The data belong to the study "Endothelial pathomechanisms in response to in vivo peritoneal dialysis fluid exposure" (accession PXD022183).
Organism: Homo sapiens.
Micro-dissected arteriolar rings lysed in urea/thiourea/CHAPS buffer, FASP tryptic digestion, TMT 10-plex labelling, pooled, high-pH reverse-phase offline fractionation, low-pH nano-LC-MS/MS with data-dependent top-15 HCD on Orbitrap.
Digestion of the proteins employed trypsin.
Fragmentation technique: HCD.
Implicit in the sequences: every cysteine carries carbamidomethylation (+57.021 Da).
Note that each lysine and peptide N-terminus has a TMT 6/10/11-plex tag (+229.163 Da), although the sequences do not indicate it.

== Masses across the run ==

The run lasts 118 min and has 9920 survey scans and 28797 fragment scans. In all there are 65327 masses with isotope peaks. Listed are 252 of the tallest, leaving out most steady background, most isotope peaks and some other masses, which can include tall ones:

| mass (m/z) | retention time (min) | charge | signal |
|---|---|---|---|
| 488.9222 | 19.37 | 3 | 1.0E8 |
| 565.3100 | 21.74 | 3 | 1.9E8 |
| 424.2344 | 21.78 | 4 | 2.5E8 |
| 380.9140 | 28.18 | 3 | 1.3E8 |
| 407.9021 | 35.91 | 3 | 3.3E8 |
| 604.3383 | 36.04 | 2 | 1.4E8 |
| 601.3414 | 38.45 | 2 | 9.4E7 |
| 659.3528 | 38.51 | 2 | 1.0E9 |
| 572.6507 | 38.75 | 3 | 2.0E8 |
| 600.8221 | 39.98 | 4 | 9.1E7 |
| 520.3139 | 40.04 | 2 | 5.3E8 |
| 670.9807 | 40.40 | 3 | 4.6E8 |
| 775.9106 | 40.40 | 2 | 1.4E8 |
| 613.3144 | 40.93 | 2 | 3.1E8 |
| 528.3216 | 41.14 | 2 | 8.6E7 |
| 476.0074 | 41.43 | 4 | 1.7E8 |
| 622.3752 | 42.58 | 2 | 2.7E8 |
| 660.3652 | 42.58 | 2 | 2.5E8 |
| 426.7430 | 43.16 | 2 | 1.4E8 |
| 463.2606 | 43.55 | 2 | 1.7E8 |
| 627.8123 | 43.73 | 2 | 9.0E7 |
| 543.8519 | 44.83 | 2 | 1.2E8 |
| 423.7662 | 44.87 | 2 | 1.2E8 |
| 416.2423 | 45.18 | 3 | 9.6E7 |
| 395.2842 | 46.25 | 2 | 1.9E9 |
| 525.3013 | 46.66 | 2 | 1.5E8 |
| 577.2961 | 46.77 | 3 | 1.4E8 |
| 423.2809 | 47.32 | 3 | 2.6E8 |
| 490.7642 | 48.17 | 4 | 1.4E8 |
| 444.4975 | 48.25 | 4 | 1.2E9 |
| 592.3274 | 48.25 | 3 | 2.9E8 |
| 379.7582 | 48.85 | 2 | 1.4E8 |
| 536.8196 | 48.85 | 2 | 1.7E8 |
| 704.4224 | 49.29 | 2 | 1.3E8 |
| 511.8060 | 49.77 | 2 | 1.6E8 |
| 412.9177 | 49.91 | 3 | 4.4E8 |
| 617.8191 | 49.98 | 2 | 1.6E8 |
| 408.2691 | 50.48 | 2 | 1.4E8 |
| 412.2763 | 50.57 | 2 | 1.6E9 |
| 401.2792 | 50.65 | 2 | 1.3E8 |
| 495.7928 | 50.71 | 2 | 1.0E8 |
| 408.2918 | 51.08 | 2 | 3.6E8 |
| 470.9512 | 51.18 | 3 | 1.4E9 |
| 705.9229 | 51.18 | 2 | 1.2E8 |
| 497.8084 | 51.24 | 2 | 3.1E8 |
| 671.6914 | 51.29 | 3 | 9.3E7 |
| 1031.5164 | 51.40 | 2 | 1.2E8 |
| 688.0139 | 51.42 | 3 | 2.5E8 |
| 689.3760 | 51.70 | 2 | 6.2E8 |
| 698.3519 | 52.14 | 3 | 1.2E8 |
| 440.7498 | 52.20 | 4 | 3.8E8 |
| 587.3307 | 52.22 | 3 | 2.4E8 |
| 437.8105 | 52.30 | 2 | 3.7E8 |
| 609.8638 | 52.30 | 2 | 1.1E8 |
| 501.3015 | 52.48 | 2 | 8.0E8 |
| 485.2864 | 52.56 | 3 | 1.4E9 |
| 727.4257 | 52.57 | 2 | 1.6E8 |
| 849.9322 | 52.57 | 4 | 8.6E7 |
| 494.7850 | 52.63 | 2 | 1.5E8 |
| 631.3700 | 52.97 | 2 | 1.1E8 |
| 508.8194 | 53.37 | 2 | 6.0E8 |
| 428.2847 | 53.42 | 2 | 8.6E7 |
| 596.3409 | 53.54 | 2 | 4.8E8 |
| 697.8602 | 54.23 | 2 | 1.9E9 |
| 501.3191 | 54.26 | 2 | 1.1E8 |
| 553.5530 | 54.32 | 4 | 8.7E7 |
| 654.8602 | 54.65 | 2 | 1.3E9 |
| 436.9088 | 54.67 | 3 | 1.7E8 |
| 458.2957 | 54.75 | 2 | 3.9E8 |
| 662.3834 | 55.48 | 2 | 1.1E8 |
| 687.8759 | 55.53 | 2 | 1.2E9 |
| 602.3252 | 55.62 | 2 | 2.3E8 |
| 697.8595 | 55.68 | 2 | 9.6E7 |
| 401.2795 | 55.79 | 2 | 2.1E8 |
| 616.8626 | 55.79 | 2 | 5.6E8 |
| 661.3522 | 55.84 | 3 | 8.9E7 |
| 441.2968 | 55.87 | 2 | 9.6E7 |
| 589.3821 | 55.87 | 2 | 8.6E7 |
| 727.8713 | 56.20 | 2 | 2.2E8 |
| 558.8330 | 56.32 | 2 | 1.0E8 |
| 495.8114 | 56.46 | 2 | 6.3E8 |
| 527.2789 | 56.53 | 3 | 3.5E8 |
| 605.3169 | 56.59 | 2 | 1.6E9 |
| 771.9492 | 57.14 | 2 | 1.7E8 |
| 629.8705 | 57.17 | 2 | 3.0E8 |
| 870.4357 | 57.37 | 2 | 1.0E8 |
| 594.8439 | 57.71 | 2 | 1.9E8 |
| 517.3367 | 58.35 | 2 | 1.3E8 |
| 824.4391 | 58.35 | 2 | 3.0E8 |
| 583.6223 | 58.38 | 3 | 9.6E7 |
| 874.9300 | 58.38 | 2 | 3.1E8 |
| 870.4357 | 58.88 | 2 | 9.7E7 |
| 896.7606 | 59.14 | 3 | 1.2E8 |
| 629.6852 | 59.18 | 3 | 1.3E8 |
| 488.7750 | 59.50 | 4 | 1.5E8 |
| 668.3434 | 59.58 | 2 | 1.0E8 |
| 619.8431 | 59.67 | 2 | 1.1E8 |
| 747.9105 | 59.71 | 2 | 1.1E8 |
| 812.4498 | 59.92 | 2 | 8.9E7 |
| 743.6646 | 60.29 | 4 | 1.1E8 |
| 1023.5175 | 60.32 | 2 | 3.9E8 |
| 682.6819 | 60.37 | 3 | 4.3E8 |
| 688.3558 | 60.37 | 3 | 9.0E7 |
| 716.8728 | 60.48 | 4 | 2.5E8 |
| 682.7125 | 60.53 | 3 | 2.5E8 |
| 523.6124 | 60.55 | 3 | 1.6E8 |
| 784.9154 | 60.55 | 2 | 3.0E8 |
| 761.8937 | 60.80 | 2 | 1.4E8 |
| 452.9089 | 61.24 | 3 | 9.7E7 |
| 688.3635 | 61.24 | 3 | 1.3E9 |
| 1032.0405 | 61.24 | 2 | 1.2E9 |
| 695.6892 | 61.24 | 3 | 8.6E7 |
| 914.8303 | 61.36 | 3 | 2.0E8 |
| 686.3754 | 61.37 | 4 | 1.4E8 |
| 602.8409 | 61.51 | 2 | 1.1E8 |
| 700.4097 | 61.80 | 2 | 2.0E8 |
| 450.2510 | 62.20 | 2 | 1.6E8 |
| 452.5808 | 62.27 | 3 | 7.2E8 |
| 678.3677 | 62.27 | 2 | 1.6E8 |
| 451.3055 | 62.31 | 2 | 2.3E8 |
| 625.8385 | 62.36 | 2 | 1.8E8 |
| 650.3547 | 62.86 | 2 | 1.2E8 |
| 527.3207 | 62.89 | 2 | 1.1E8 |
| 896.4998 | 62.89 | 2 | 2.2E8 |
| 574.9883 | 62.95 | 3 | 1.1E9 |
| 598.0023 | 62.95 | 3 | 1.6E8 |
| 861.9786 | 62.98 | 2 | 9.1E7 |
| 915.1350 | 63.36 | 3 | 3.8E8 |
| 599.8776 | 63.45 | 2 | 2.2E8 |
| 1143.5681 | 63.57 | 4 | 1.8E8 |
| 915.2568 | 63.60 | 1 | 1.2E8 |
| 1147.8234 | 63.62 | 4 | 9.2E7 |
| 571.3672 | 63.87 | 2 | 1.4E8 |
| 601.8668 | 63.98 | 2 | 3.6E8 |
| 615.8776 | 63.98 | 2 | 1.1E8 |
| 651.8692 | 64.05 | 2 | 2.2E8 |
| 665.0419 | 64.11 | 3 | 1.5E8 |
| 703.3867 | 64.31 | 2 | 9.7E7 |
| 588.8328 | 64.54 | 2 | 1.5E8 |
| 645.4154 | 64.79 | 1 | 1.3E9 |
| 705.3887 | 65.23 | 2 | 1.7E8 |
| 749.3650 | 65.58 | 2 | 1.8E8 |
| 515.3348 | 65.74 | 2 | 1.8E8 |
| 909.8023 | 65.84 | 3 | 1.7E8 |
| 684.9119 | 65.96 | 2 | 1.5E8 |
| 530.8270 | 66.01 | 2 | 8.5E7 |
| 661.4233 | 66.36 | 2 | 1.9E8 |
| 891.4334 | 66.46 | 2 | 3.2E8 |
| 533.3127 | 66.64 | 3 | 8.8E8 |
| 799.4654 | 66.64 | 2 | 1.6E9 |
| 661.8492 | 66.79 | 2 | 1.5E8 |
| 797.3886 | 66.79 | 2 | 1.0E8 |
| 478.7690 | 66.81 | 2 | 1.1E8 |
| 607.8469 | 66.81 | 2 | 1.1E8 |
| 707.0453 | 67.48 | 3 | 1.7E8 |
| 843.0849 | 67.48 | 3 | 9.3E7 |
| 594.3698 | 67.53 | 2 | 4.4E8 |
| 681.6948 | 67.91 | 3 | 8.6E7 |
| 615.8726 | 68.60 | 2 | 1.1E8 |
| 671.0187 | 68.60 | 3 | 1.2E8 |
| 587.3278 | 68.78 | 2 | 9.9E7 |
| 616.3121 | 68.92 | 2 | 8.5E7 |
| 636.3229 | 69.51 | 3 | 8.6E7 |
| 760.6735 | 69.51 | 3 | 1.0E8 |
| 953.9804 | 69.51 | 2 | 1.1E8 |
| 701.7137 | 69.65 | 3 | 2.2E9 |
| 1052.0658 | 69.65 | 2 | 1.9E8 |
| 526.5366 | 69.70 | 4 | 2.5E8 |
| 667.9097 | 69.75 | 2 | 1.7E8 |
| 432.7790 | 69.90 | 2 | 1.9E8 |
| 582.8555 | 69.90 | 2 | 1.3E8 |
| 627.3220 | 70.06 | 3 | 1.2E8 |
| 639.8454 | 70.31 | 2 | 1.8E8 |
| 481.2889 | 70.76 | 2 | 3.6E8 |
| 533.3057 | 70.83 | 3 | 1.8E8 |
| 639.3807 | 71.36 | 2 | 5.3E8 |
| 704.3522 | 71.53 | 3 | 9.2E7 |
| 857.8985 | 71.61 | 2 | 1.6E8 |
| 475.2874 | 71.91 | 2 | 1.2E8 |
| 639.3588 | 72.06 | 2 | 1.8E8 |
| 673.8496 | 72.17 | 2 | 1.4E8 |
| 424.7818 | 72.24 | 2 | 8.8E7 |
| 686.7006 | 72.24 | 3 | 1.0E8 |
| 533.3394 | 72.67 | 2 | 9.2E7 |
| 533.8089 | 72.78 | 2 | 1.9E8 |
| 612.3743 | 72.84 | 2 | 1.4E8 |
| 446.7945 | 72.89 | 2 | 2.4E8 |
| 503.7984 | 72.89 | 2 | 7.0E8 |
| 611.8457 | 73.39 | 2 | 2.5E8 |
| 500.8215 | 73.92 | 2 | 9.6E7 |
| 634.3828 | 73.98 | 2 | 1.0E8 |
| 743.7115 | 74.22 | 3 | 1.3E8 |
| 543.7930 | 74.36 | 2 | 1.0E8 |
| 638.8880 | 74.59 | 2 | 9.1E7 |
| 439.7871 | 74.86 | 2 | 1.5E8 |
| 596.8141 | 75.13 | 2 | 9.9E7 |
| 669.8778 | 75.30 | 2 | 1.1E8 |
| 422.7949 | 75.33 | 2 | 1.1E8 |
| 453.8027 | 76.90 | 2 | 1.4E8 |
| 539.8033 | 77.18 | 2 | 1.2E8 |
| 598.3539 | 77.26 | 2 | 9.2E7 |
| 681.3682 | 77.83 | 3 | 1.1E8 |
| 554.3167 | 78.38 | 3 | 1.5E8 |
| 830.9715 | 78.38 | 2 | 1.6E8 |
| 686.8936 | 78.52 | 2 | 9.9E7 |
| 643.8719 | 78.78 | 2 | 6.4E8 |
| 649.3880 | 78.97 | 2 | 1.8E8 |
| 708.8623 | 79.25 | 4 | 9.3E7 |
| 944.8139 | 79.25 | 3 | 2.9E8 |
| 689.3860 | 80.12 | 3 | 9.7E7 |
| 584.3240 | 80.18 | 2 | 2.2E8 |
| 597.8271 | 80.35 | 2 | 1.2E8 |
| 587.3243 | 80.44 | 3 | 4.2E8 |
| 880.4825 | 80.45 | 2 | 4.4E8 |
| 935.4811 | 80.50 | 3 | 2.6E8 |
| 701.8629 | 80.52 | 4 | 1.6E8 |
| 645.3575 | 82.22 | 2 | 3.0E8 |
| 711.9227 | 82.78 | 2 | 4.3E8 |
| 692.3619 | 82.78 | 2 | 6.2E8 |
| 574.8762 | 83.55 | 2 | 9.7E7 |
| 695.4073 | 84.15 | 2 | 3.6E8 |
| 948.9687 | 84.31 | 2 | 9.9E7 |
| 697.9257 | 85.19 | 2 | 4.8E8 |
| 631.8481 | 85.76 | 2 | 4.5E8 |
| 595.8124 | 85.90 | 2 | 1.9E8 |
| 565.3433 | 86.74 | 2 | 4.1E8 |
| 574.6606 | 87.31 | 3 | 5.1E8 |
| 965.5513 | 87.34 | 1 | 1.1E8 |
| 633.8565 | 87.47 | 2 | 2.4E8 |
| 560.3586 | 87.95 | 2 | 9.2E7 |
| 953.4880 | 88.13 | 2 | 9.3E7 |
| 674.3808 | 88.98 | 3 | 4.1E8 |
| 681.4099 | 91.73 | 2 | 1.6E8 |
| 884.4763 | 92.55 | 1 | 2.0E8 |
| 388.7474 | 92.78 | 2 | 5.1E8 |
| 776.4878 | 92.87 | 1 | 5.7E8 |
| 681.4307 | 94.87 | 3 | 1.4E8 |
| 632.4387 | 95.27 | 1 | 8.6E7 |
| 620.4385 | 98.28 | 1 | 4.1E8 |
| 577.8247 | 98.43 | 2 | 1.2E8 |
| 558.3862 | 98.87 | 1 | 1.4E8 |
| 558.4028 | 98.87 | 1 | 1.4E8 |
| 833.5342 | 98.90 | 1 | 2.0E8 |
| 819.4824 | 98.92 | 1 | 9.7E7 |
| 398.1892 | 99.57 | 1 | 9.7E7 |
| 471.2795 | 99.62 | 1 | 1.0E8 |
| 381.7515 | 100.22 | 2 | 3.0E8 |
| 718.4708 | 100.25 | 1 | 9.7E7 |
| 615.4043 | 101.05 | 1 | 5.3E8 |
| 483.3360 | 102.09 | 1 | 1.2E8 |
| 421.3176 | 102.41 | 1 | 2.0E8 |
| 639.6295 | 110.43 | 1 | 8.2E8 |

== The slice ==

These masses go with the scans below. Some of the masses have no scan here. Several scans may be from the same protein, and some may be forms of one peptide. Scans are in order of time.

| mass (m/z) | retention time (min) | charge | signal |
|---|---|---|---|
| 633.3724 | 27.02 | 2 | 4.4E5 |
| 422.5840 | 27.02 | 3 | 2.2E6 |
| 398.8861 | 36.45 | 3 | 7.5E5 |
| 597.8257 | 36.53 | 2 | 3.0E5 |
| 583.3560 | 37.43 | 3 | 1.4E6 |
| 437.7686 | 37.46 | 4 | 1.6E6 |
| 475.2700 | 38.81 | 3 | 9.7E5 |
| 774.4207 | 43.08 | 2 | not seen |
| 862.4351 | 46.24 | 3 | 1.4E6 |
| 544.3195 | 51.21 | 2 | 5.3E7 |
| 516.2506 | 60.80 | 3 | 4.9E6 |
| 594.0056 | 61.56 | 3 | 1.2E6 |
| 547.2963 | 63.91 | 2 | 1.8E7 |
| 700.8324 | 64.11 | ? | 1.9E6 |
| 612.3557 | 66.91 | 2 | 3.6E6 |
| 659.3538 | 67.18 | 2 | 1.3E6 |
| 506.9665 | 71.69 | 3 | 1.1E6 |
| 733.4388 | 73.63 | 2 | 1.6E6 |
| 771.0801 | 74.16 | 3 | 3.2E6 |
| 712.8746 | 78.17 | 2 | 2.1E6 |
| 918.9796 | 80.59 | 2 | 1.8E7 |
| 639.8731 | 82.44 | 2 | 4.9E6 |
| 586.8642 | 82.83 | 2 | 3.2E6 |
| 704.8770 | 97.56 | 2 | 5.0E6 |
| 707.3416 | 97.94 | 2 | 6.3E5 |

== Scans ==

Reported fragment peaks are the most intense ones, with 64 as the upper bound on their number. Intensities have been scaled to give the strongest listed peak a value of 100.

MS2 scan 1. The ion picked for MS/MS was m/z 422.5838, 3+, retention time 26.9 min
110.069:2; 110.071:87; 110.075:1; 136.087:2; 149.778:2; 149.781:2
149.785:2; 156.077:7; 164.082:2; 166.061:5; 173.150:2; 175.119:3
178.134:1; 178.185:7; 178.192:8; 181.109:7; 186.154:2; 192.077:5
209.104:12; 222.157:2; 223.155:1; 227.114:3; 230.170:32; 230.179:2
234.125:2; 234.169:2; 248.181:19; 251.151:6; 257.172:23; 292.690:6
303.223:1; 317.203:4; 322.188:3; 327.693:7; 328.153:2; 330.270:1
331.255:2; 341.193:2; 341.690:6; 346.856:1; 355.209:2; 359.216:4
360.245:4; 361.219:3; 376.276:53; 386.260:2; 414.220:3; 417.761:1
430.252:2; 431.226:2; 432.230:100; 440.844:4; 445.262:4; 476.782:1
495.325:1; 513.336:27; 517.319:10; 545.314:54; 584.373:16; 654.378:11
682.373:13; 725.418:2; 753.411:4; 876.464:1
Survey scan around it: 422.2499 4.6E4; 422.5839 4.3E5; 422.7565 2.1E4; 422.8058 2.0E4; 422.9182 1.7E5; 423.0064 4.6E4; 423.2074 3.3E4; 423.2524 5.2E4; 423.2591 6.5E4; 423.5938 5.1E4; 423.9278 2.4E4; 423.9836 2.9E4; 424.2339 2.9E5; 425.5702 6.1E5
Likeliest peptide: SDLHAHK
Match confidence: confident, 99%
Fragment matches: 432.230 b2+, 110.071 immonium H, 545.314 b3+, 376.276 y1+, 230.170 intact tag, 513.336 y2+, 257.172 y2++, 584.373 y3+, 682.373 b4+, 209.104 int(HA), 654.378 a4+, 517.319 a3+, 181.109 int(HA-CO), 341.690 b4++, 251.151 int(LH), 292.690 y3++, 753.411 b5+, 317.203 b1+, 322.188 int(LHA), 361.219 y4++, 414.220 b2-H2O+, 725.418 a5+, 223.155 int(LH-CO), 495.325 y2-H2O+, 417.761 y5++

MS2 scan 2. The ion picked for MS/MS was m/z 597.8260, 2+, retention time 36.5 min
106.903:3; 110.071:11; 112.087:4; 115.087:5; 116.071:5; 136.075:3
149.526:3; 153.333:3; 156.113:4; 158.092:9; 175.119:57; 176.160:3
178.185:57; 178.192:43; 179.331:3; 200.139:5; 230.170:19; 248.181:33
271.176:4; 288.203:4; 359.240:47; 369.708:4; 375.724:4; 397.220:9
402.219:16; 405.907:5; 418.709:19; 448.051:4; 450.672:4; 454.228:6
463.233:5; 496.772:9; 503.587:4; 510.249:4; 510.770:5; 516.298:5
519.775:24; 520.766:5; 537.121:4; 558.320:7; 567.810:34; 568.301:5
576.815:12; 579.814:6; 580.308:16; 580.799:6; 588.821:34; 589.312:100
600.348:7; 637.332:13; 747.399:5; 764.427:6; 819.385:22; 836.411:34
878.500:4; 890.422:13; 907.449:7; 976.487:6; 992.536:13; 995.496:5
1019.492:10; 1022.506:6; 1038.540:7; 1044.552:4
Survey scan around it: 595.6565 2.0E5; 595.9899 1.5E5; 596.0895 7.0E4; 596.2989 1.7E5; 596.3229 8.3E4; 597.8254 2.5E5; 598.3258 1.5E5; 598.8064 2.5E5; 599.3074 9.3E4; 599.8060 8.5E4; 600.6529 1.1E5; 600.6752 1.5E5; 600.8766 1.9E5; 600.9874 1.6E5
Likeliest peptide: GDRYDALR
Match confidence: probable, 90%
Fragment matches: 589.312 precursor-NH3++, 175.119 y1+, 359.240 y3+, 836.411 b5+, 588.821 precursor-H2O++, 819.385 b5-NH3+, 230.170 intact tag, 418.709 b5++, 402.219 b2+, 890.422 b6-NH3+, 637.332 y5+, 397.220 y6++, 158.092 y1-NH3+, 907.449 b6+, 558.320 b3+, 454.228 b6++, 510.770 b7++, 271.176 y2-NH3+, 288.203 y2+, 112.087 immonium R-NH3, 136.075 immonium Y

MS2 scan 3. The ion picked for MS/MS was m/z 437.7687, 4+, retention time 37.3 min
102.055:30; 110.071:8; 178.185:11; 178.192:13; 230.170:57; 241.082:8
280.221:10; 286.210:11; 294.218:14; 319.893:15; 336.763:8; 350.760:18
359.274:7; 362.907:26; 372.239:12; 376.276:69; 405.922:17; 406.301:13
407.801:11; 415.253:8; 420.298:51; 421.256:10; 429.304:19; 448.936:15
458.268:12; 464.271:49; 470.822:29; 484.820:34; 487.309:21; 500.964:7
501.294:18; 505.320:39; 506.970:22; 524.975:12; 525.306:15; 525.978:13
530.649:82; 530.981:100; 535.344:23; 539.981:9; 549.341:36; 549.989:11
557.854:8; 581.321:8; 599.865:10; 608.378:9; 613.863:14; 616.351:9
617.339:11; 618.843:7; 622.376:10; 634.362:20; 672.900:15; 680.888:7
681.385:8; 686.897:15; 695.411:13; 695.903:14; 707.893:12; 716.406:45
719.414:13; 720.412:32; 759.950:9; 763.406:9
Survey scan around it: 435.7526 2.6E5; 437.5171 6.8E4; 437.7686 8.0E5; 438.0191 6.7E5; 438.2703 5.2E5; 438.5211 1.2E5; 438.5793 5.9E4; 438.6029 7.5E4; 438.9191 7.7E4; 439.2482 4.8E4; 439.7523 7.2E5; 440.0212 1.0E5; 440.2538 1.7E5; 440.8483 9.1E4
Likeliest peptide: KLREEEEK
Match confidence: confident, 99%
Fragment matches: 376.276 y1+, 230.170 intact tag, 420.298 b3-NH3++, 505.320 y2+, 549.341 b5-NH3++, 484.820 b4-NH3++, 102.055 immonium E, 487.309 y2-H2O+, 634.362 y3+, 350.760 b2++, 686.897 b7++, 294.218 b1++, 613.863 b6-NH3++, 458.268 b7+++, 372.239 b5+++, 286.210 b3+++, 617.339 y3-NH3+, 622.376 b6++, 763.406 y4+, 616.351 y3-H2O+, 581.321 y7++, 557.854 b5++, 415.253 b6+++

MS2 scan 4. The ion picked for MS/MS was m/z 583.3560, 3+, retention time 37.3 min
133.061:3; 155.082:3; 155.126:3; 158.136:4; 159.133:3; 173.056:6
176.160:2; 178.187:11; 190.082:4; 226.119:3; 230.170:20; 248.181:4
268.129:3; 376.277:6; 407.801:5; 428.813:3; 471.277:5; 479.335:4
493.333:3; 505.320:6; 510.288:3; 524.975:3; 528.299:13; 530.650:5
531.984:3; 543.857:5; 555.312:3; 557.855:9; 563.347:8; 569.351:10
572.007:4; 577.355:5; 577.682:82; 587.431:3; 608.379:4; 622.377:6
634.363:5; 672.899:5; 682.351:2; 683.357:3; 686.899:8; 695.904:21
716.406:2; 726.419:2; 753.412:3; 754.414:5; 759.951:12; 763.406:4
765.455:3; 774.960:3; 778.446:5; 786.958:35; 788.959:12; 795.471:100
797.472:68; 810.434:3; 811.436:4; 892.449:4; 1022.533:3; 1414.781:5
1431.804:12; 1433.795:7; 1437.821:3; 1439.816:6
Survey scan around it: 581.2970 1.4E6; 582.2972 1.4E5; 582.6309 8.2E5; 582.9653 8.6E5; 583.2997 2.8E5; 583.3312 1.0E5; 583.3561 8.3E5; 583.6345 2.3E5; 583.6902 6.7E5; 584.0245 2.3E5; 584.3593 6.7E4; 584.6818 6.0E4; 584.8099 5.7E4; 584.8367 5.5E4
Same neutral mass as scan 3, at another charge and at about the same time. Shared peaks include scan 3's b5++, b6++, b7++, y1+, y2+, y3+ and y4+.
Likeliest peptide: KLREEEEK
Match confidence: confident, 99%
Fragment matches: 577.682 precursor-NH3+++, 230.170 intact tag, 557.855 b5++, 686.899 b7++, 622.377 b6++, 376.277 y1+, 505.320 y2+, 577.355 precursor-H2O+++, 634.363 y3+, 763.406 y4+, 892.449 y5+, 428.813 b3++, 587.431 b1+, 493.333 b4++

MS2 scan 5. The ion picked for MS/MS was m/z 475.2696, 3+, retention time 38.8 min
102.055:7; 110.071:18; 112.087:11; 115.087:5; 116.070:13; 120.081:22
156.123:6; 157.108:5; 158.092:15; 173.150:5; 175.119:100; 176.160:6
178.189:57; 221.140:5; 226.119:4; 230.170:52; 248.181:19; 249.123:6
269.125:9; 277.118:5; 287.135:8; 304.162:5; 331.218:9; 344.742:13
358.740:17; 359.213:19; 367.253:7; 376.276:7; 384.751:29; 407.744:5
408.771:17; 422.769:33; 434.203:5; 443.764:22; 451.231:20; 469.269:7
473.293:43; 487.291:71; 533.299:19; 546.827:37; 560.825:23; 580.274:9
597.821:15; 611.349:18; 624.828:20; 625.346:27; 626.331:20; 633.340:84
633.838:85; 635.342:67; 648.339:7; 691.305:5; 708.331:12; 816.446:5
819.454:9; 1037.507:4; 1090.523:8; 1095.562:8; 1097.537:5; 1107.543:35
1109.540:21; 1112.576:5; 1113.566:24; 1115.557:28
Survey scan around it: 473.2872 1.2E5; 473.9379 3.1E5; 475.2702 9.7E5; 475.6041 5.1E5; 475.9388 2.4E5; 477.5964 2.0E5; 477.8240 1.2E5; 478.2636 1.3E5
Likeliest peptide: EKQEFER
Match confidence: confident, 99%
Fragment matches: 175.119 y1+, 487.291 b4++, 230.170 intact tag, 422.769 b3++, 625.346 b6++, 560.825 b5++, 120.081 immonium F, 451.231 y3+, 533.299 y6++, 359.213 b1+, 358.740 b2++, 158.092 y1-NH3+, 708.331 y5+, 112.087 immonium R-NH3, 580.274 y4+, 331.218 a1+, 287.135 y2-NH3+, 102.055 immonium E, 469.269 precursor-H2O+++, 304.162 y2+, 691.305 y5-NH3+, 157.108 y1-H2O+, 434.203 y3-NH3+, 226.119 y3++

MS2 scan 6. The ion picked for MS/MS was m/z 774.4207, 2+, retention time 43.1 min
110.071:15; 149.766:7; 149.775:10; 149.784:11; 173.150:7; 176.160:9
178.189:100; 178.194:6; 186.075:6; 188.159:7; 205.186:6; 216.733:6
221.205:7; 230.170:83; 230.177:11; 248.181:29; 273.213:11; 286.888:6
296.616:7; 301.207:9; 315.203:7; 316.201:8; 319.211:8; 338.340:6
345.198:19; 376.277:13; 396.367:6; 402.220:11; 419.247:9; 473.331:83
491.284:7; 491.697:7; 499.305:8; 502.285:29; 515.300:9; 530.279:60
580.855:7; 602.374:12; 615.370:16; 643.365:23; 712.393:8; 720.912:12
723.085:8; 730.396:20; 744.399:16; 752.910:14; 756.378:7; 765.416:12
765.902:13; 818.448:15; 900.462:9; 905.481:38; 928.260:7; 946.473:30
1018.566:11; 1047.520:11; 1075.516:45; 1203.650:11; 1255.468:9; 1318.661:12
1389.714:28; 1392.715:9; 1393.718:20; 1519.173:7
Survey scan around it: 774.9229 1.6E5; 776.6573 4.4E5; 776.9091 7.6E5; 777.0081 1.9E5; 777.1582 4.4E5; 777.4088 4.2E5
Likeliest peptide: N[Deamidated]GQISSEEPK
Match confidence: confident, 99%
Fragment matches: 473.331 y2+, 230.170 intact tag, 530.279 b3+, 1075.516 b8+, 905.481 y6+, 946.473 b7+, 502.285 a3+, 643.365 b4+, 730.396 b5+, 345.198 b1+, 615.370 a4+, 818.448 y5+, 765.902 precursor-NH3++, 376.277 y1+, 765.416 precursor-H2O++, 602.374 y3+, 1203.650 y9+, 402.220 b2+, 1018.566 y7+, 1047.520 a8+

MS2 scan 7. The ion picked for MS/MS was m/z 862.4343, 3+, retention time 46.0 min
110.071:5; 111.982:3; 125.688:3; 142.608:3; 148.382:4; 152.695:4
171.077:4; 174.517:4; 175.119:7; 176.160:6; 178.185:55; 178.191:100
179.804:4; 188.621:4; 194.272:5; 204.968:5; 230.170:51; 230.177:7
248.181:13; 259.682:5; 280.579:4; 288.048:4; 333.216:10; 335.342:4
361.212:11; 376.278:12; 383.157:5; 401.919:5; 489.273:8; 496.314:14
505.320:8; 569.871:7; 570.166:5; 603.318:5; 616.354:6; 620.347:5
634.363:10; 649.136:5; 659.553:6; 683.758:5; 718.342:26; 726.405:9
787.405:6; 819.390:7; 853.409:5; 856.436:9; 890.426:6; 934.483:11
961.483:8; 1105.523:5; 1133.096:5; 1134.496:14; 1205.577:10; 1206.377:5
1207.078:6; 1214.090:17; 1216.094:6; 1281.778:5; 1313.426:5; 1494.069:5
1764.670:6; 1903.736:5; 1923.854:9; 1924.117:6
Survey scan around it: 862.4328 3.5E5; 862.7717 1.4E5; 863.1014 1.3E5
Likeliest peptide: MQNDTAEN[Deamidated]ETTEKEEK
Match confidence: confident, 99%
Fragment matches: 230.170 intact tag, 718.342 b4+, 496.314 y4++, 1134.496 b8+, 376.278 y1+, 361.212 b1+, 934.483 y12++, 333.216 a1+, 634.363 y3+, 726.405 y8++, 856.436 precursor-H2O+++, 505.320 y2+, 489.273 b2+, 819.390 b5+, 616.354 y3-H2O+, 890.426 b6+, 603.318 b3+, 1105.523 b15++

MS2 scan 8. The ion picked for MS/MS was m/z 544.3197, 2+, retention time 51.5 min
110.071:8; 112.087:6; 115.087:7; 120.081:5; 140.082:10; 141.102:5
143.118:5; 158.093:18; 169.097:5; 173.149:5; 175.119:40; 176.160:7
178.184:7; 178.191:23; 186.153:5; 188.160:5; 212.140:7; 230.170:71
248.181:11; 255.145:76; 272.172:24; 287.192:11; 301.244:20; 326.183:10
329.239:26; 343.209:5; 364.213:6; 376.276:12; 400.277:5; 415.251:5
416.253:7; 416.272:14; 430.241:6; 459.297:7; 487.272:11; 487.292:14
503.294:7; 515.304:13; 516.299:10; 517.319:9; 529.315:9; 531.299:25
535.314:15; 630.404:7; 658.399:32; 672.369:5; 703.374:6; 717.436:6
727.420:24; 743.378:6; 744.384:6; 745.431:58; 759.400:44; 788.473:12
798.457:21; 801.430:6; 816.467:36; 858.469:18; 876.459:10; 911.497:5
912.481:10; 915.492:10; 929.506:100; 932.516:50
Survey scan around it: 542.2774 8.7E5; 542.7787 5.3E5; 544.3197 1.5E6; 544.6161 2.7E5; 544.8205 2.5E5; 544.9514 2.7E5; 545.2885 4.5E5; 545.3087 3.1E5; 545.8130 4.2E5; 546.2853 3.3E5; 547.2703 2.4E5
Likeliest peptide: VSELSAPR
Match confidence: confident, 98%
Fragment matches: 255.145 y2-NH3+, 230.170 intact tag, 745.431 b5+, 759.400 y7+, 175.119 y1+, 816.467 b6+, 658.399 b4+, 329.239 b1+, 272.172 y2+, 727.420 b5-H2O+, 798.457 b6-H2O+, 301.244 a1+, 158.093 y1-NH3+, 535.314 precursor-H2O++, 416.272 b2+, 788.473 a6+, 326.183 y3-NH3+, 517.319 a3+, 630.404 a4+, 717.436 a5+, 430.241 y4+, 112.087 immonium R-NH3, 672.369 y6+, 169.097 int(AP), 141.102 int(AP-CO), 343.209 y3+

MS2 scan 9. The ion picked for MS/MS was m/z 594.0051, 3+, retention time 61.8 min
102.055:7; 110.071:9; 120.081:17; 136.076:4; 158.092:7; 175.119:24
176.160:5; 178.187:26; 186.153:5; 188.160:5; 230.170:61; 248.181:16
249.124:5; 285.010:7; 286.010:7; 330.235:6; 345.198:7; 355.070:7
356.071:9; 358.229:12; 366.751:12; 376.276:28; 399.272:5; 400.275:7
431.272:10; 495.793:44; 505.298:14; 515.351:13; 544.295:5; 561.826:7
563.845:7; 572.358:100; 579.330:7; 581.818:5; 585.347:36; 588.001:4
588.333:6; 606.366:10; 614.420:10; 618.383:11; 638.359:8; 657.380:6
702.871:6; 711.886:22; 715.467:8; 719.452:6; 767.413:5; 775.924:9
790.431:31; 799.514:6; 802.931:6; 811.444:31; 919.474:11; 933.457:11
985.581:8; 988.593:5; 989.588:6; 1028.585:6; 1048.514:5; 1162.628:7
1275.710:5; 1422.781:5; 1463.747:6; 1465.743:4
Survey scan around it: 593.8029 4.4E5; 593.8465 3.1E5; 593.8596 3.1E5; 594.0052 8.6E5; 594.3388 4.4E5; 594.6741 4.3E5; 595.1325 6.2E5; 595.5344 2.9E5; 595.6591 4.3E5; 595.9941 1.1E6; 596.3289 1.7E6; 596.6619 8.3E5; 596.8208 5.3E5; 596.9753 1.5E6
Likeliest peptide: QFLGDEETVRK
Match confidence: confident, 99%
Fragment matches: 230.170 intact tag, 495.793 y6++, 790.431 b5+, 376.276 y1+, 120.081 immonium F, 505.298 b2+, 515.351 y2-NH3+, 358.229 b1+, 366.751 y4++, 618.383 b3+, 919.474 b6+, 431.272 y5++, 614.420 y3-NH3+, 638.359 y9++, 715.467 y4-NH3+, 102.055 immonium E, 1162.628 y8+, 330.235 a1+, 588.333 precursor-NH3+++, 702.871 b10++, 581.818 y8++, 1048.514 b7+, 1422.781 y10+, 1275.710 y9+, 588.001 precursor-H2O+++

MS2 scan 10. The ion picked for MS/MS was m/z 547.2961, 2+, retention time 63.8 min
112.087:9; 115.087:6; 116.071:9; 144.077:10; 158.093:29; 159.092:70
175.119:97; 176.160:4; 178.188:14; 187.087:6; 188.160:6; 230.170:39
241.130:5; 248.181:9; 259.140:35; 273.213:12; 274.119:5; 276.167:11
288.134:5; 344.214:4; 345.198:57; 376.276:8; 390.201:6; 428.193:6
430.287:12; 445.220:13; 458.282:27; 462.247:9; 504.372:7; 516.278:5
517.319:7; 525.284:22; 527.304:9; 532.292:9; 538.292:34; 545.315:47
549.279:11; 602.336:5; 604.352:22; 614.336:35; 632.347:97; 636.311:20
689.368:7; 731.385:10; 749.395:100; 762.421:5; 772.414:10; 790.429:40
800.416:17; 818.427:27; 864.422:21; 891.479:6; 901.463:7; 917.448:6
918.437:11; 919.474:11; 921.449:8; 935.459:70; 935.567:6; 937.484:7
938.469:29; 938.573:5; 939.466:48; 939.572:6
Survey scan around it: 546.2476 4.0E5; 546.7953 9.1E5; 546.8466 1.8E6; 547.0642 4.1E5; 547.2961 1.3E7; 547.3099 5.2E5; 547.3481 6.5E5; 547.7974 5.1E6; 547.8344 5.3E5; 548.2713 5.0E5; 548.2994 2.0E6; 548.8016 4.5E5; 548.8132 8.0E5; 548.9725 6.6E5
Likeliest peptide: DLSSWTR
Match confidence: confident, 99%
Fragment matches: 749.395 y6+, 632.347 b4+, 175.119 y1+, 159.092 immonium W, 345.198 b1+, 545.315 b3+, 790.429 a5+, 230.170 intact tag, 259.140 y2-NH3+, 614.336 b4-H2O+, 538.292 precursor-H2O++, 158.093 y1-NH3+, 458.282 b2+, 818.427 b5+, 604.352 a4+, 636.311 y5+, 800.416 b5-H2O+, 445.220 y3-NH3+, 430.287 a2+, 549.279 y4+, 276.167 y2+, 919.474 b6+, 731.385 y6-H2O+, 462.247 y3+, 527.304 b3-H2O+, 112.087 immonium R-NH3, 517.319 a3+, 901.463 b6-H2O+, 891.479 a6+, 274.119 int(SW), 288.134 int(WT)

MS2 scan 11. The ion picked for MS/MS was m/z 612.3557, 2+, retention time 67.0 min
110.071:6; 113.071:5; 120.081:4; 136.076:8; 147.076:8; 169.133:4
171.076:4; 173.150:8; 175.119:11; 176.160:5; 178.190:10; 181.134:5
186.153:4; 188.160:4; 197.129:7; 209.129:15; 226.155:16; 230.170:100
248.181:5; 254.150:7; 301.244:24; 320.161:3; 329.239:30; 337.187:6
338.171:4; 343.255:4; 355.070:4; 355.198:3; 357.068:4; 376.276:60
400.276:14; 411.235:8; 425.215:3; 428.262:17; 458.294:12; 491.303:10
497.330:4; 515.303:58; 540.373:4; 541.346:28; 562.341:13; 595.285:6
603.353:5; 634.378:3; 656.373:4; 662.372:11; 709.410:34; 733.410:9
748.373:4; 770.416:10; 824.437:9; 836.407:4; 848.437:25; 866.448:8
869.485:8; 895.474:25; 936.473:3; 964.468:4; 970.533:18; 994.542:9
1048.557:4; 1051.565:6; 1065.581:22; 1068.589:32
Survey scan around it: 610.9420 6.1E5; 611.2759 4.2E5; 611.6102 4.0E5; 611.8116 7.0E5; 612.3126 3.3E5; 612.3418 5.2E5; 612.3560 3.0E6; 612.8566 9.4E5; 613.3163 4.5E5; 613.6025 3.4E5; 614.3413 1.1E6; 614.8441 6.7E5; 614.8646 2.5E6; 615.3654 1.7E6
Likeliest peptide: VADFADK
Match confidence: confident, 99%
Fragment matches: 230.170 intact tag, 376.276 y1+, 515.303 b3+, 709.410 y4+, 329.239 b1+, 895.474 y6+, 848.437 b6+, 301.244 a1+, 400.276 b2+, 562.341 y3+, 662.372 b4+, 491.303 y2+, 733.410 b5+, 824.437 y5+, 603.353 precursor-H2O++, 120.081 immonium F, 634.378 a4+

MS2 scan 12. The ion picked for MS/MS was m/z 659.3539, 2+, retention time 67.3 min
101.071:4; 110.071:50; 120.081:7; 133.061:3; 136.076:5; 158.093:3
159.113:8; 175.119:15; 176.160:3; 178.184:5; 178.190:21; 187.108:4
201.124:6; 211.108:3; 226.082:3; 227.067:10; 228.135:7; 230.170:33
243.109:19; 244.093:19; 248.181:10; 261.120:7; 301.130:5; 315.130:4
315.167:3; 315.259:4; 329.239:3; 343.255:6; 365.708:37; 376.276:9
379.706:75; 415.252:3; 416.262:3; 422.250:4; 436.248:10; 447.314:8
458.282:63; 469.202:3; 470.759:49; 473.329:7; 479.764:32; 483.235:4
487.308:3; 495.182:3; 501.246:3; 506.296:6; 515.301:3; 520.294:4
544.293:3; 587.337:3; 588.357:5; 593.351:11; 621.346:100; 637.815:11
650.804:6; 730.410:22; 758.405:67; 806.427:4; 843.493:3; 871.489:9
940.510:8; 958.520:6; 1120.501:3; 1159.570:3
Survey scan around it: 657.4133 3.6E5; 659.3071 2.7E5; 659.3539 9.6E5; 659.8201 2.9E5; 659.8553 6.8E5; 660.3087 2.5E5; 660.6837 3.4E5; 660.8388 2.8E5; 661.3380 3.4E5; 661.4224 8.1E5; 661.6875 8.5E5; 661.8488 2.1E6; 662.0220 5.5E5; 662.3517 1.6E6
Likeliest peptide: LDYHISVQN
Match confidence: confident, 99%
Fragment matches: 621.346 b3+, 379.706 b4++, 758.405 b4+, 458.282 b2+, 110.071 immonium H, 470.759 b6-H2O++, 230.170 intact tag, 479.764 b6++, 730.410 a4+, 243.109 y2-H2O+, 244.093 y2-NH3+, 593.351 a3+, 436.248 b5++, 871.489 b5+, 159.113 int(SV-CO), 940.510 b6-H2O+, 261.120 y2+, 228.135 int(VQ), 343.255 b1+, 958.520 b6+, 201.124 int(IS), 136.076 immonium Y, 301.130 int(YH), 187.108 int(SV), 101.071 immonium Q, 315.259 a1+, 520.294 b7-H2O++, 843.493 a5+, 501.246 int(YHIS), 315.167 int(SVQ), 133.061 y1+

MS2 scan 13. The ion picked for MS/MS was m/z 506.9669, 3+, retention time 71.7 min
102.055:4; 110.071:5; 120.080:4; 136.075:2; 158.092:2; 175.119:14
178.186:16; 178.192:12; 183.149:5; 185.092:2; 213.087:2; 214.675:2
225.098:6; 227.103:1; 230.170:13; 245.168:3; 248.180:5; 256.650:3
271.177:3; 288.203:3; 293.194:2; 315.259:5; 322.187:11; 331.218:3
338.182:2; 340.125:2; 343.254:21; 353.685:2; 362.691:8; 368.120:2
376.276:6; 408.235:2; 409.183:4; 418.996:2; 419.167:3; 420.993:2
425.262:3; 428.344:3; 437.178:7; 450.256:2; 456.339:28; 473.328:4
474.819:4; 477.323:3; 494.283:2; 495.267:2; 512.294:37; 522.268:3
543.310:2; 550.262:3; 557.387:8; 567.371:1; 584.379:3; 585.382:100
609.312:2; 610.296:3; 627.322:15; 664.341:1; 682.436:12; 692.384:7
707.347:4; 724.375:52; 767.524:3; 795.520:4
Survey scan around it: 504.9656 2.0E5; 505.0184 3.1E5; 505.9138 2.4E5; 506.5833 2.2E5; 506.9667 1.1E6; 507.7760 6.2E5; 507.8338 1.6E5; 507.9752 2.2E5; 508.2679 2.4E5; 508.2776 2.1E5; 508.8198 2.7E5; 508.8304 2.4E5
Likeliest peptide: LIEPIPDSHIR
Match confidence: confident, 99%
Fragment matches: 585.382 b3+, 724.375 y6+, 512.294 y4+, 456.339 b2+, 343.254 b1+, 627.322 y5+, 175.119 y1+, 230.170 intact tag, 682.436 b4+, 362.691 y6++, 557.387 a3+, 437.178 int(PDSH), 225.098 int(SH), 315.259 a1+, 110.071 immonium H, 102.055 immonium E, 795.520 b5+, 707.347 y6-NH3+, 428.344 a2+, 550.262 int(PDSHI), 767.524 a5+, 288.203 y2+, 610.296 y5-NH3+, 425.262 y3+, 271.177 y2-NH3+, 256.650 y4++, 213.087 int(PD), 338.182 int(SHI), 494.283 y4-H2O+, 495.267 y4-NH3+, 408.235 y3-NH3+, 158.092 y1-NH3+, 185.092 int(PD-CO), 353.685 y6-H2O++, 340.125 int(DSH), 609.312 y5-H2O+, 227.103 int(EP), 567.371 b3-H2O+

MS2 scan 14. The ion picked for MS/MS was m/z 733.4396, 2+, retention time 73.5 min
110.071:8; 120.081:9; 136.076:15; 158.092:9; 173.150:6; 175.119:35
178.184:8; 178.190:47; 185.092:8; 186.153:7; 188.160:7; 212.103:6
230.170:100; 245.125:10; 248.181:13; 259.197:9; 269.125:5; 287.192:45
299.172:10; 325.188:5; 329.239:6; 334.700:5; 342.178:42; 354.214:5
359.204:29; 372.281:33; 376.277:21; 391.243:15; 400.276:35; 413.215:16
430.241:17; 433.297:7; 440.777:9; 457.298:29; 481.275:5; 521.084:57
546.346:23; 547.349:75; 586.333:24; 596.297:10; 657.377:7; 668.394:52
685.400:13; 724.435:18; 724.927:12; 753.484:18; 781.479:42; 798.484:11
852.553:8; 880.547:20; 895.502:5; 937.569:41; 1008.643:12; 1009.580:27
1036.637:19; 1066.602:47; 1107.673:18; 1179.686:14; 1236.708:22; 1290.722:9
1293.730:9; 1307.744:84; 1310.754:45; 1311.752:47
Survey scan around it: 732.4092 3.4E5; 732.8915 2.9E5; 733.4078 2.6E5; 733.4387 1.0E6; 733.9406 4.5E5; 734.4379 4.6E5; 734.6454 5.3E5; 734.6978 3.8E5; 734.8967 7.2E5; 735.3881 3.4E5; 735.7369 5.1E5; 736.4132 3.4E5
Likeliest peptide: GLGPNLVGVAPSR
Match confidence: confident, 99%
Fragment matches: 230.170 intact tag, 668.394 b5+, 1066.602 y11+, 287.192 b1+, 342.178 y3-NH3+, 781.479 b6+, 937.569 b8+, 400.276 b2+, 175.119 y1+, 372.281 a2+, 457.298 b3+, 359.204 y3+, 1009.580 y10+, 586.333 y6+, 880.547 b7+, 1036.637 b9+, 1107.673 b10+, 724.435 precursor-H2O++, 753.484 a6+, 430.241 y4+, 413.215 y4-NH3+, 1179.686 y12+, 685.400 y7+, 724.927 precursor-NH3++, 1008.643 a9+, 798.484 y8+, 245.125 y2-NH3+, 259.197 a1+, 158.092 y1-NH3+, 852.553 a7+, 185.092 int(PS), 212.103 int(PN), 325.188 int(PNL), 481.275 int(PNLVG), 895.502 y9-NH3+, 269.125 int(GPN)

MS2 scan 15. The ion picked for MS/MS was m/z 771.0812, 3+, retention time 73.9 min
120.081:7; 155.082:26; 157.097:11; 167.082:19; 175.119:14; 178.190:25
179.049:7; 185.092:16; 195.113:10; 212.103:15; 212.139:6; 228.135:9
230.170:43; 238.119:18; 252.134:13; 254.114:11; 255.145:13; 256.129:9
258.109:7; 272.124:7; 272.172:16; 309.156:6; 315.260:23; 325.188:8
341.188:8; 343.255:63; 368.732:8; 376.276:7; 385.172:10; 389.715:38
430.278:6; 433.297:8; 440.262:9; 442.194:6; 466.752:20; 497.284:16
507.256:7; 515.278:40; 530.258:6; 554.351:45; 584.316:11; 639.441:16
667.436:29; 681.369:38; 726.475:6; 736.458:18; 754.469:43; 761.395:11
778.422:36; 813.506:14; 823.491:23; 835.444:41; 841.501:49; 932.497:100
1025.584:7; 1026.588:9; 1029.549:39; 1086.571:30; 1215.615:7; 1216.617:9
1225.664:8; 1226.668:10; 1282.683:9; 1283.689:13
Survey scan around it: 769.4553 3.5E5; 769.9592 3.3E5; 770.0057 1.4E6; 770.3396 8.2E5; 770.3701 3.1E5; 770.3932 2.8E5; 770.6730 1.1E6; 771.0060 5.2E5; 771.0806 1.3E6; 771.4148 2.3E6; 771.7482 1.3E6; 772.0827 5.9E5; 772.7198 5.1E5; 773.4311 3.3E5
Likeliest peptide: LPNLSSPSAEGPPGPPSGPAPR
Match confidence: confident, 99%
Fragment matches: 932.497 y10+, 343.255 b1+, 841.501 b6+, 554.351 b3+, 230.170 intact tag, 754.469 b5+, 835.444 y9+, 515.278 y11++, 1029.549 y11+, 681.369 y7+, 389.715 y8++, 778.422 y8+, 1086.571 y12+, 667.436 b4+, 155.082 int(GP), 315.260 a1+, 823.491 b6-H2O+, 466.752 y10++, 167.082 int(SP-H2O), 736.458 b5-H2O+, 238.119 int(PSA-H2O), 185.092 int(SP), 497.284 y5+, 639.441 a4+, 272.172 y2+, 212.103 int(PN), 813.506 a6+, 175.119 y1+, 252.134 int(GPP), 1283.689 b11+ M+1, 255.145 y2-NH3+, 157.097 int(SP-CO), 761.395 y8-NH3+, 584.316 y6+, 254.114 int(SSP-H2O), 1226.668 b10+ M+1, 385.172 int(PSAE), 195.113 int(PP), 440.262 y4+, 1216.617 y13+ M+1, 1282.683 b11+, 256.129 int(PSA), 228.135 int(NL), 1225.664 b10+, 341.188 y7++, 325.188 int(PNL), 272.124 int(SSP), 258.109 int(AEG), 1025.584 b8+, 507.256 int(PPSGPA), 1215.615 y13+, 309.156 int(GPPG), 726.475 a5+, 442.194 int(PSAEG)

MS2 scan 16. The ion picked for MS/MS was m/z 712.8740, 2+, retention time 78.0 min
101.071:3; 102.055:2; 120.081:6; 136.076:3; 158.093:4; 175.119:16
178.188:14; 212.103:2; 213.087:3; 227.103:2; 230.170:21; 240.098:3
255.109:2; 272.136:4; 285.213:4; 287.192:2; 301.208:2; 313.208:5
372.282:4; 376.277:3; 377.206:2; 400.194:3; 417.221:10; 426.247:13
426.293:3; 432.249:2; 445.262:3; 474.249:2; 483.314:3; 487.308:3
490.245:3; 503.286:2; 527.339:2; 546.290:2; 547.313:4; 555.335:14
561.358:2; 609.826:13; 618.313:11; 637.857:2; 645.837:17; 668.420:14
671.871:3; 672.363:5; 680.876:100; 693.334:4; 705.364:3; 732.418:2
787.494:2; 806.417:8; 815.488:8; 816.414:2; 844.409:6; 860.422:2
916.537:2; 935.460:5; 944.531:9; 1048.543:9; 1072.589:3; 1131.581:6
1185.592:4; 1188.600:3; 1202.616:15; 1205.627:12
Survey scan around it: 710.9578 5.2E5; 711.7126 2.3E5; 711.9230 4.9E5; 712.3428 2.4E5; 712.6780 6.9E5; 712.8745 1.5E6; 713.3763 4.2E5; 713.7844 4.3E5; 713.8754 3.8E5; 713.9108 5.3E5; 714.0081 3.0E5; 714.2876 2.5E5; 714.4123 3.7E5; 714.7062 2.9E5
Likeliest peptide: M[Oxidation]LELFEQNR
Match confidence: confident, 99%
Fragment matches: 680.876 precursor-CH4SO++, 230.170 intact tag, 175.119 y1+, 668.420 b4-CH4SO+, 555.335 b3-CH4SO+, 417.221 y3+, 1048.543 y8+, 944.531 b6-CH4SO+, 806.417 y6+, 815.488 b5-CH4SO+, 120.081 immonium F, 935.460 y7+, 272.136 y2-NH3+, 693.334 y5+, 158.093 y1-NH3+, 426.293 b2-CH4SO+, 400.194 y3-NH3+, 101.071 immonium Q, 1072.589 b7-CH4SO+, 732.418 b4+, 377.206 b1+, 102.055 immonium E

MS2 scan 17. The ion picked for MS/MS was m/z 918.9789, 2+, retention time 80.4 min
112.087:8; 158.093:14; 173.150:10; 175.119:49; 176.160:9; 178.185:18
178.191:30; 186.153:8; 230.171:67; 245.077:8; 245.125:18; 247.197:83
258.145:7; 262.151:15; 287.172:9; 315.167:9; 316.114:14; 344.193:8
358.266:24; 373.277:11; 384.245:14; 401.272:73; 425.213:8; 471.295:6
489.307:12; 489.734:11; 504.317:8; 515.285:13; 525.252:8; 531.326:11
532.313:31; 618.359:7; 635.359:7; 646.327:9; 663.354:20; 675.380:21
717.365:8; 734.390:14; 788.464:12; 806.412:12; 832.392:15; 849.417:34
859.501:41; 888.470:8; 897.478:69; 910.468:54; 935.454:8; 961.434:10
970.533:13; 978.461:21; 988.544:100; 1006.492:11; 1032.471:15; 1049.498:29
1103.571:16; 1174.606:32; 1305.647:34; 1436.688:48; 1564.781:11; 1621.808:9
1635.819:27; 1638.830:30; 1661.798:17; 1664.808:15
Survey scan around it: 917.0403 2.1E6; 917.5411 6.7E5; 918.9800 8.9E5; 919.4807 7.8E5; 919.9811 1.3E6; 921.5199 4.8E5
Likeliest peptide: no reliable match

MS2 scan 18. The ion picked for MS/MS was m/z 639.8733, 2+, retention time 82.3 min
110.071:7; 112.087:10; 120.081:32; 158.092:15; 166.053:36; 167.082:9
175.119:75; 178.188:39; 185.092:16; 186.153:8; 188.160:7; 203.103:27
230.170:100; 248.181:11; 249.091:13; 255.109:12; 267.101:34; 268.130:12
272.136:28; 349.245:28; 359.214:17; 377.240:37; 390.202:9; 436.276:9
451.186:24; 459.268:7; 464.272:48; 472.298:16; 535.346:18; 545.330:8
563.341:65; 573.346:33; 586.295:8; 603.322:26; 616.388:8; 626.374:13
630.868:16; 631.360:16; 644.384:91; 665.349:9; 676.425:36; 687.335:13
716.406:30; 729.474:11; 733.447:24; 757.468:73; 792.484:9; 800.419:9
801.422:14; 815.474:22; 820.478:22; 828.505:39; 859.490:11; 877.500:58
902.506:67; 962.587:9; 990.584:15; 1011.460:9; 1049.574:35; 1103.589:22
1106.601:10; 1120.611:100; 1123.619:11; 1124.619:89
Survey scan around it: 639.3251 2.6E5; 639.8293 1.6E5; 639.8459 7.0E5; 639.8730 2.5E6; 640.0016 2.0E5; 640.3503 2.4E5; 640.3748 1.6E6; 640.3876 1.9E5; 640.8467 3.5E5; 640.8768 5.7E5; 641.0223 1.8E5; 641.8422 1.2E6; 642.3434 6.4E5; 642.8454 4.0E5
Likeliest peptide: FSVLGSGLNR
Match confidence: confident, 99%
Fragment matches: 230.170 intact tag, 175.119 y1+, 902.506 y9+, 563.341 b3+, 877.500 b7+, 464.272 b2+, 377.240 b1+, 676.425 b4+, 120.081 immonium F, 716.406 y7+, 272.136 y2-NH3+, 349.245 a1+, 603.322 y6+, 733.447 b5+, 820.478 b6+, 815.474 y8+, 535.346 a3+, 631.360 precursor-NH3++, 630.868 precursor-H2O++, 158.092 y1-NH3+, 990.584 b8+, 859.490 b7-H2O+, 112.087 immonium R-NH3, 792.484 a6+, 962.587 a8+, 436.276 a2+, 545.330 b3-H2O+, 586.295 y6-NH3+, 459.268 y4+

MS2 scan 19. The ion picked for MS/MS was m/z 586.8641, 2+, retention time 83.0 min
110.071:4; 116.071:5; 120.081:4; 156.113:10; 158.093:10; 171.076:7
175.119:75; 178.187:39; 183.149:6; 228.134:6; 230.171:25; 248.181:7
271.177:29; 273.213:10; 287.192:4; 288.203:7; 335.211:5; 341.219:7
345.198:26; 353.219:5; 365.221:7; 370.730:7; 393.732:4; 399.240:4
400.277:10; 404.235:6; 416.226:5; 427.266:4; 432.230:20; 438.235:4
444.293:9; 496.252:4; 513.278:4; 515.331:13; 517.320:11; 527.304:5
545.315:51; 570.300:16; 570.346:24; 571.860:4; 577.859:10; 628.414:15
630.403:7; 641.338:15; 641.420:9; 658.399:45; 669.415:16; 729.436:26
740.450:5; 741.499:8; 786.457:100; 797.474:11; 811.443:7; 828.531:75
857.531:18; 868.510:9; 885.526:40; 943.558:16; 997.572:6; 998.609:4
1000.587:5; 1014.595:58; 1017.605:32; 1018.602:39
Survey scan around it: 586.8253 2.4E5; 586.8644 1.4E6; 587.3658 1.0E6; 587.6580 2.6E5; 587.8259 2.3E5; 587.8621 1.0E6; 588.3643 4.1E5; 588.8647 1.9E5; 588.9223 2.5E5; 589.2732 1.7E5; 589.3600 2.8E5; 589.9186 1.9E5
Likeliest peptide: DSLIAGVIR
Match confidence: confident, 99%
Fragment matches: 786.457 b6+, 175.119 y1+, 828.531 y8+, 545.315 b3+, 658.399 b4+, 885.526 b7+, 271.177 y2-NH3+, 729.436 b5+, 345.198 b1+, 230.171 intact tag, 432.230 b2+, 857.531 a7+, 628.414 y6+, 515.331 y5+, 517.320 a3+, 577.859 precursor-H2O++, 158.093 y1-NH3+, 444.293 y4+, 741.499 y7+, 630.403 a4+, 341.219 int(IAGV), 288.203 y2+, 228.134 int(AGV), 404.235 a2+, 527.304 b3-H2O+, 998.609 b8+, 427.266 y4-NH3+

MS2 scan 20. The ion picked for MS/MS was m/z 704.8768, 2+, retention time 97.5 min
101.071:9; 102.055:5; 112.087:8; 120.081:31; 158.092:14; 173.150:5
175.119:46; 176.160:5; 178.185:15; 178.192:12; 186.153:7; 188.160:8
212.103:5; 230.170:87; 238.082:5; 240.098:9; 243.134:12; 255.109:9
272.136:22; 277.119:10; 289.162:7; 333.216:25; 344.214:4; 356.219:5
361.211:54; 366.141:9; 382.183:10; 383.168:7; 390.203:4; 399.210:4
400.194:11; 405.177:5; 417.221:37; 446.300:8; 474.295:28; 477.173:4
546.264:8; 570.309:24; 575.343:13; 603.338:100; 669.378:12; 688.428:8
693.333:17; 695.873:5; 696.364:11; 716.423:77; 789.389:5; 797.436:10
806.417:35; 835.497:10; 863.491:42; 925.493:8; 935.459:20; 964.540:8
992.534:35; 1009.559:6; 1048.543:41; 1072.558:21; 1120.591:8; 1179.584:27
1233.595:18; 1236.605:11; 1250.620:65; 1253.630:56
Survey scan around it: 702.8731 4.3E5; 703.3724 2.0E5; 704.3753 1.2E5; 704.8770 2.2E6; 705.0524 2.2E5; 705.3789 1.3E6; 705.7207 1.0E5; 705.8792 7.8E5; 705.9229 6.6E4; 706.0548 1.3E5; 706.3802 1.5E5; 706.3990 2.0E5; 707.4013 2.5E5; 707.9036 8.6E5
Against scan 16, the neutral mass is about 15.99 Da lighter. The peaks in common include that scan's y1+, y3+, y5+, y6+, y7+ and y8+. Shifted by that mass: that scan's b1+ to 361.211, b4+ to 716.423.
Likeliest peptide: MLELFEQNR
Match confidence: confident, 99%
Fragment matches: 603.338 b3+, 230.170 intact tag, 716.423 b4+, 361.211 b1+, 175.119 y1+, 863.491 b5+, 1048.543 y8+, 417.221 y3+, 992.534 b6+, 806.417 y6+, 120.081 immonium F, 474.295 b2+, 333.216 a1+, 272.136 y2-NH3+, 935.459 y7+, 693.333 y5+, 158.092 y1-NH3+, 575.343 a3+, 243.134 int(LE), 400.194 y3-NH3+, 696.364 precursor-NH3++, 277.119 int(FE), 835.497 a5+, 101.071 immonium Q, 446.300 a2+, 546.264 y4+, 964.540 a6+, 1120.591 b7+, 112.087 immonium R-NH3, 688.428 a4+, 289.162 y2+, 789.389 y6-NH3+, 102.055 immonium E, 695.873 precursor-H2O++, 356.219 int(LEL), 405.177 int(FEQ), 390.203 int(ELF), 399.210 y3-H2O+

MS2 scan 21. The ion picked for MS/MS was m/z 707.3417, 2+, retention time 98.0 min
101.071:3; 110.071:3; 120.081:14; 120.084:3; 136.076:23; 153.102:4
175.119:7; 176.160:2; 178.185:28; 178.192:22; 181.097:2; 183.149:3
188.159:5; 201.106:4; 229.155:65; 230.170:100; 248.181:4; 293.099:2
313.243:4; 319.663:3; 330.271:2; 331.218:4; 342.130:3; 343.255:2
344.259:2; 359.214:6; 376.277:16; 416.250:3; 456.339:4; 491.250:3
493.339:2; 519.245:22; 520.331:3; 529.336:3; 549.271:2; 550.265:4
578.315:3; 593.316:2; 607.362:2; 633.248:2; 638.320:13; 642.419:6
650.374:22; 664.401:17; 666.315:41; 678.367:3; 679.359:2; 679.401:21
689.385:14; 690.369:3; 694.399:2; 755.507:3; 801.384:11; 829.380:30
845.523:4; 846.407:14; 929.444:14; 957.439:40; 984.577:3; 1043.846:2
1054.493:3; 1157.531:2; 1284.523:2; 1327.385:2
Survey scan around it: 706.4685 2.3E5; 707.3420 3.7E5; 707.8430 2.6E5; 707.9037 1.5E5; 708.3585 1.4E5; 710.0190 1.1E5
Likeliest peptide: ECFYQPMPL
Match confidence: confident, 99%
Fragment matches: 230.170 intact tag, 229.155 y2+, 666.315 b3+, 957.439 b5+, 829.380 b4+, 136.076 immonium Y, 519.245 b2+, 929.444 a5+, 120.081 immonium F, 638.320 a3+, 801.384 a4+, 359.214 b1+, 331.218 a1+, 1054.493 b6+, 101.071 immonium Q, 491.250 a2+

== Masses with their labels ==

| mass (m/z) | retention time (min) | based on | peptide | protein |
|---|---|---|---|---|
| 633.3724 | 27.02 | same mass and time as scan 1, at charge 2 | SDLHAHK | HBA1 (or a close relative) |
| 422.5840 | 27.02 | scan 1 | SDLHAHK | HBA1 (or a close relative) |
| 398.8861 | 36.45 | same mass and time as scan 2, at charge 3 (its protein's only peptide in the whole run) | GDRYDALR | UBA6 (rests on one peptide) |
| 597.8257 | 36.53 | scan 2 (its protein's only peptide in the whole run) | GDRYDALR | UBA6 (rests on one peptide) |
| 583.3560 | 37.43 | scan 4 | KLREEEEK | CALD1 (or a close relative) |
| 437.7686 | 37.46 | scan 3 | KLREEEEK | CALD1 (or a close relative) |
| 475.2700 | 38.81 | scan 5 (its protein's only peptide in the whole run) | EKQEFER | UBTF (rests on one peptide) |
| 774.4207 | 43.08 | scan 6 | N[Deamidated]GQISSEEPK | CALD1 |
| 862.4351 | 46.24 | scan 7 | MQNDTAEN[Deamidated]ETTEKEEK | CALD1 |
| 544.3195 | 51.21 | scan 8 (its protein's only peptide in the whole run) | VSELSAPR | SLC25A20 (rests on one peptide) |
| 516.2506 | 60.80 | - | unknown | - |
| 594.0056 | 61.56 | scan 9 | QFLGDEETVRK | PGAM1 (or a close relative) |
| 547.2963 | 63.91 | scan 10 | DLSSWTR | SNTB2 |
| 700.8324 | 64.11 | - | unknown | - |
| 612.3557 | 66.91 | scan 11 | VADFADK | ATP5PB |
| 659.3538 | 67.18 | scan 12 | LDYHISVQN | ATP5PB |
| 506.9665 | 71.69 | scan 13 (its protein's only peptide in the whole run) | LIEPIPDSHIR | MID1 (rests on one peptide) |
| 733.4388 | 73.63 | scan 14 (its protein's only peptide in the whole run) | GLGPNLVGVAPSR | SLC25A33 (or a close relative) (rests on one peptide) |
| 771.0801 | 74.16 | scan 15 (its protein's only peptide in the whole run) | LPNLSSPSAEGPPGPPSGPAPR | TOM1 (rests on one peptide) |
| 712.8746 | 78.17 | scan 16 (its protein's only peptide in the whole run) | M[Oxidation]LELFEQNR | TK2 (rests on one peptide) |
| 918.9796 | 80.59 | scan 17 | unknown | - |
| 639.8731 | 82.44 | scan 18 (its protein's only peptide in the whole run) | FSVLGSGLNR | IGLV9-49 (rests on one peptide) |
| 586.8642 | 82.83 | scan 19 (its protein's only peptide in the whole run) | DSLIAGVIR | TBC1D17 (rests on one peptide) |
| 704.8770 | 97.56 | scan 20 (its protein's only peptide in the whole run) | MLELFEQNR | TK2 (rests on one peptide) |
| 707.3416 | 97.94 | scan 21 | ECFYQPMPL | TMED5 |

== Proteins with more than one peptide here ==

- Scans 3, 4, 6 and 7: 3 peptides of Caldesmon (CALD1, Q05682). These scans cover residues 137-152, 230-239 and 594-601 of its 793 residues. 1 of the peptides could also come from a close relative.
- Scans 11 and 12: 2 peptides of ATP synthase peripheral stalk subunit b, mitochondrial (ATP5PB, P24539). These scans cover residues 120-126 and 197-205 of its 256 residues.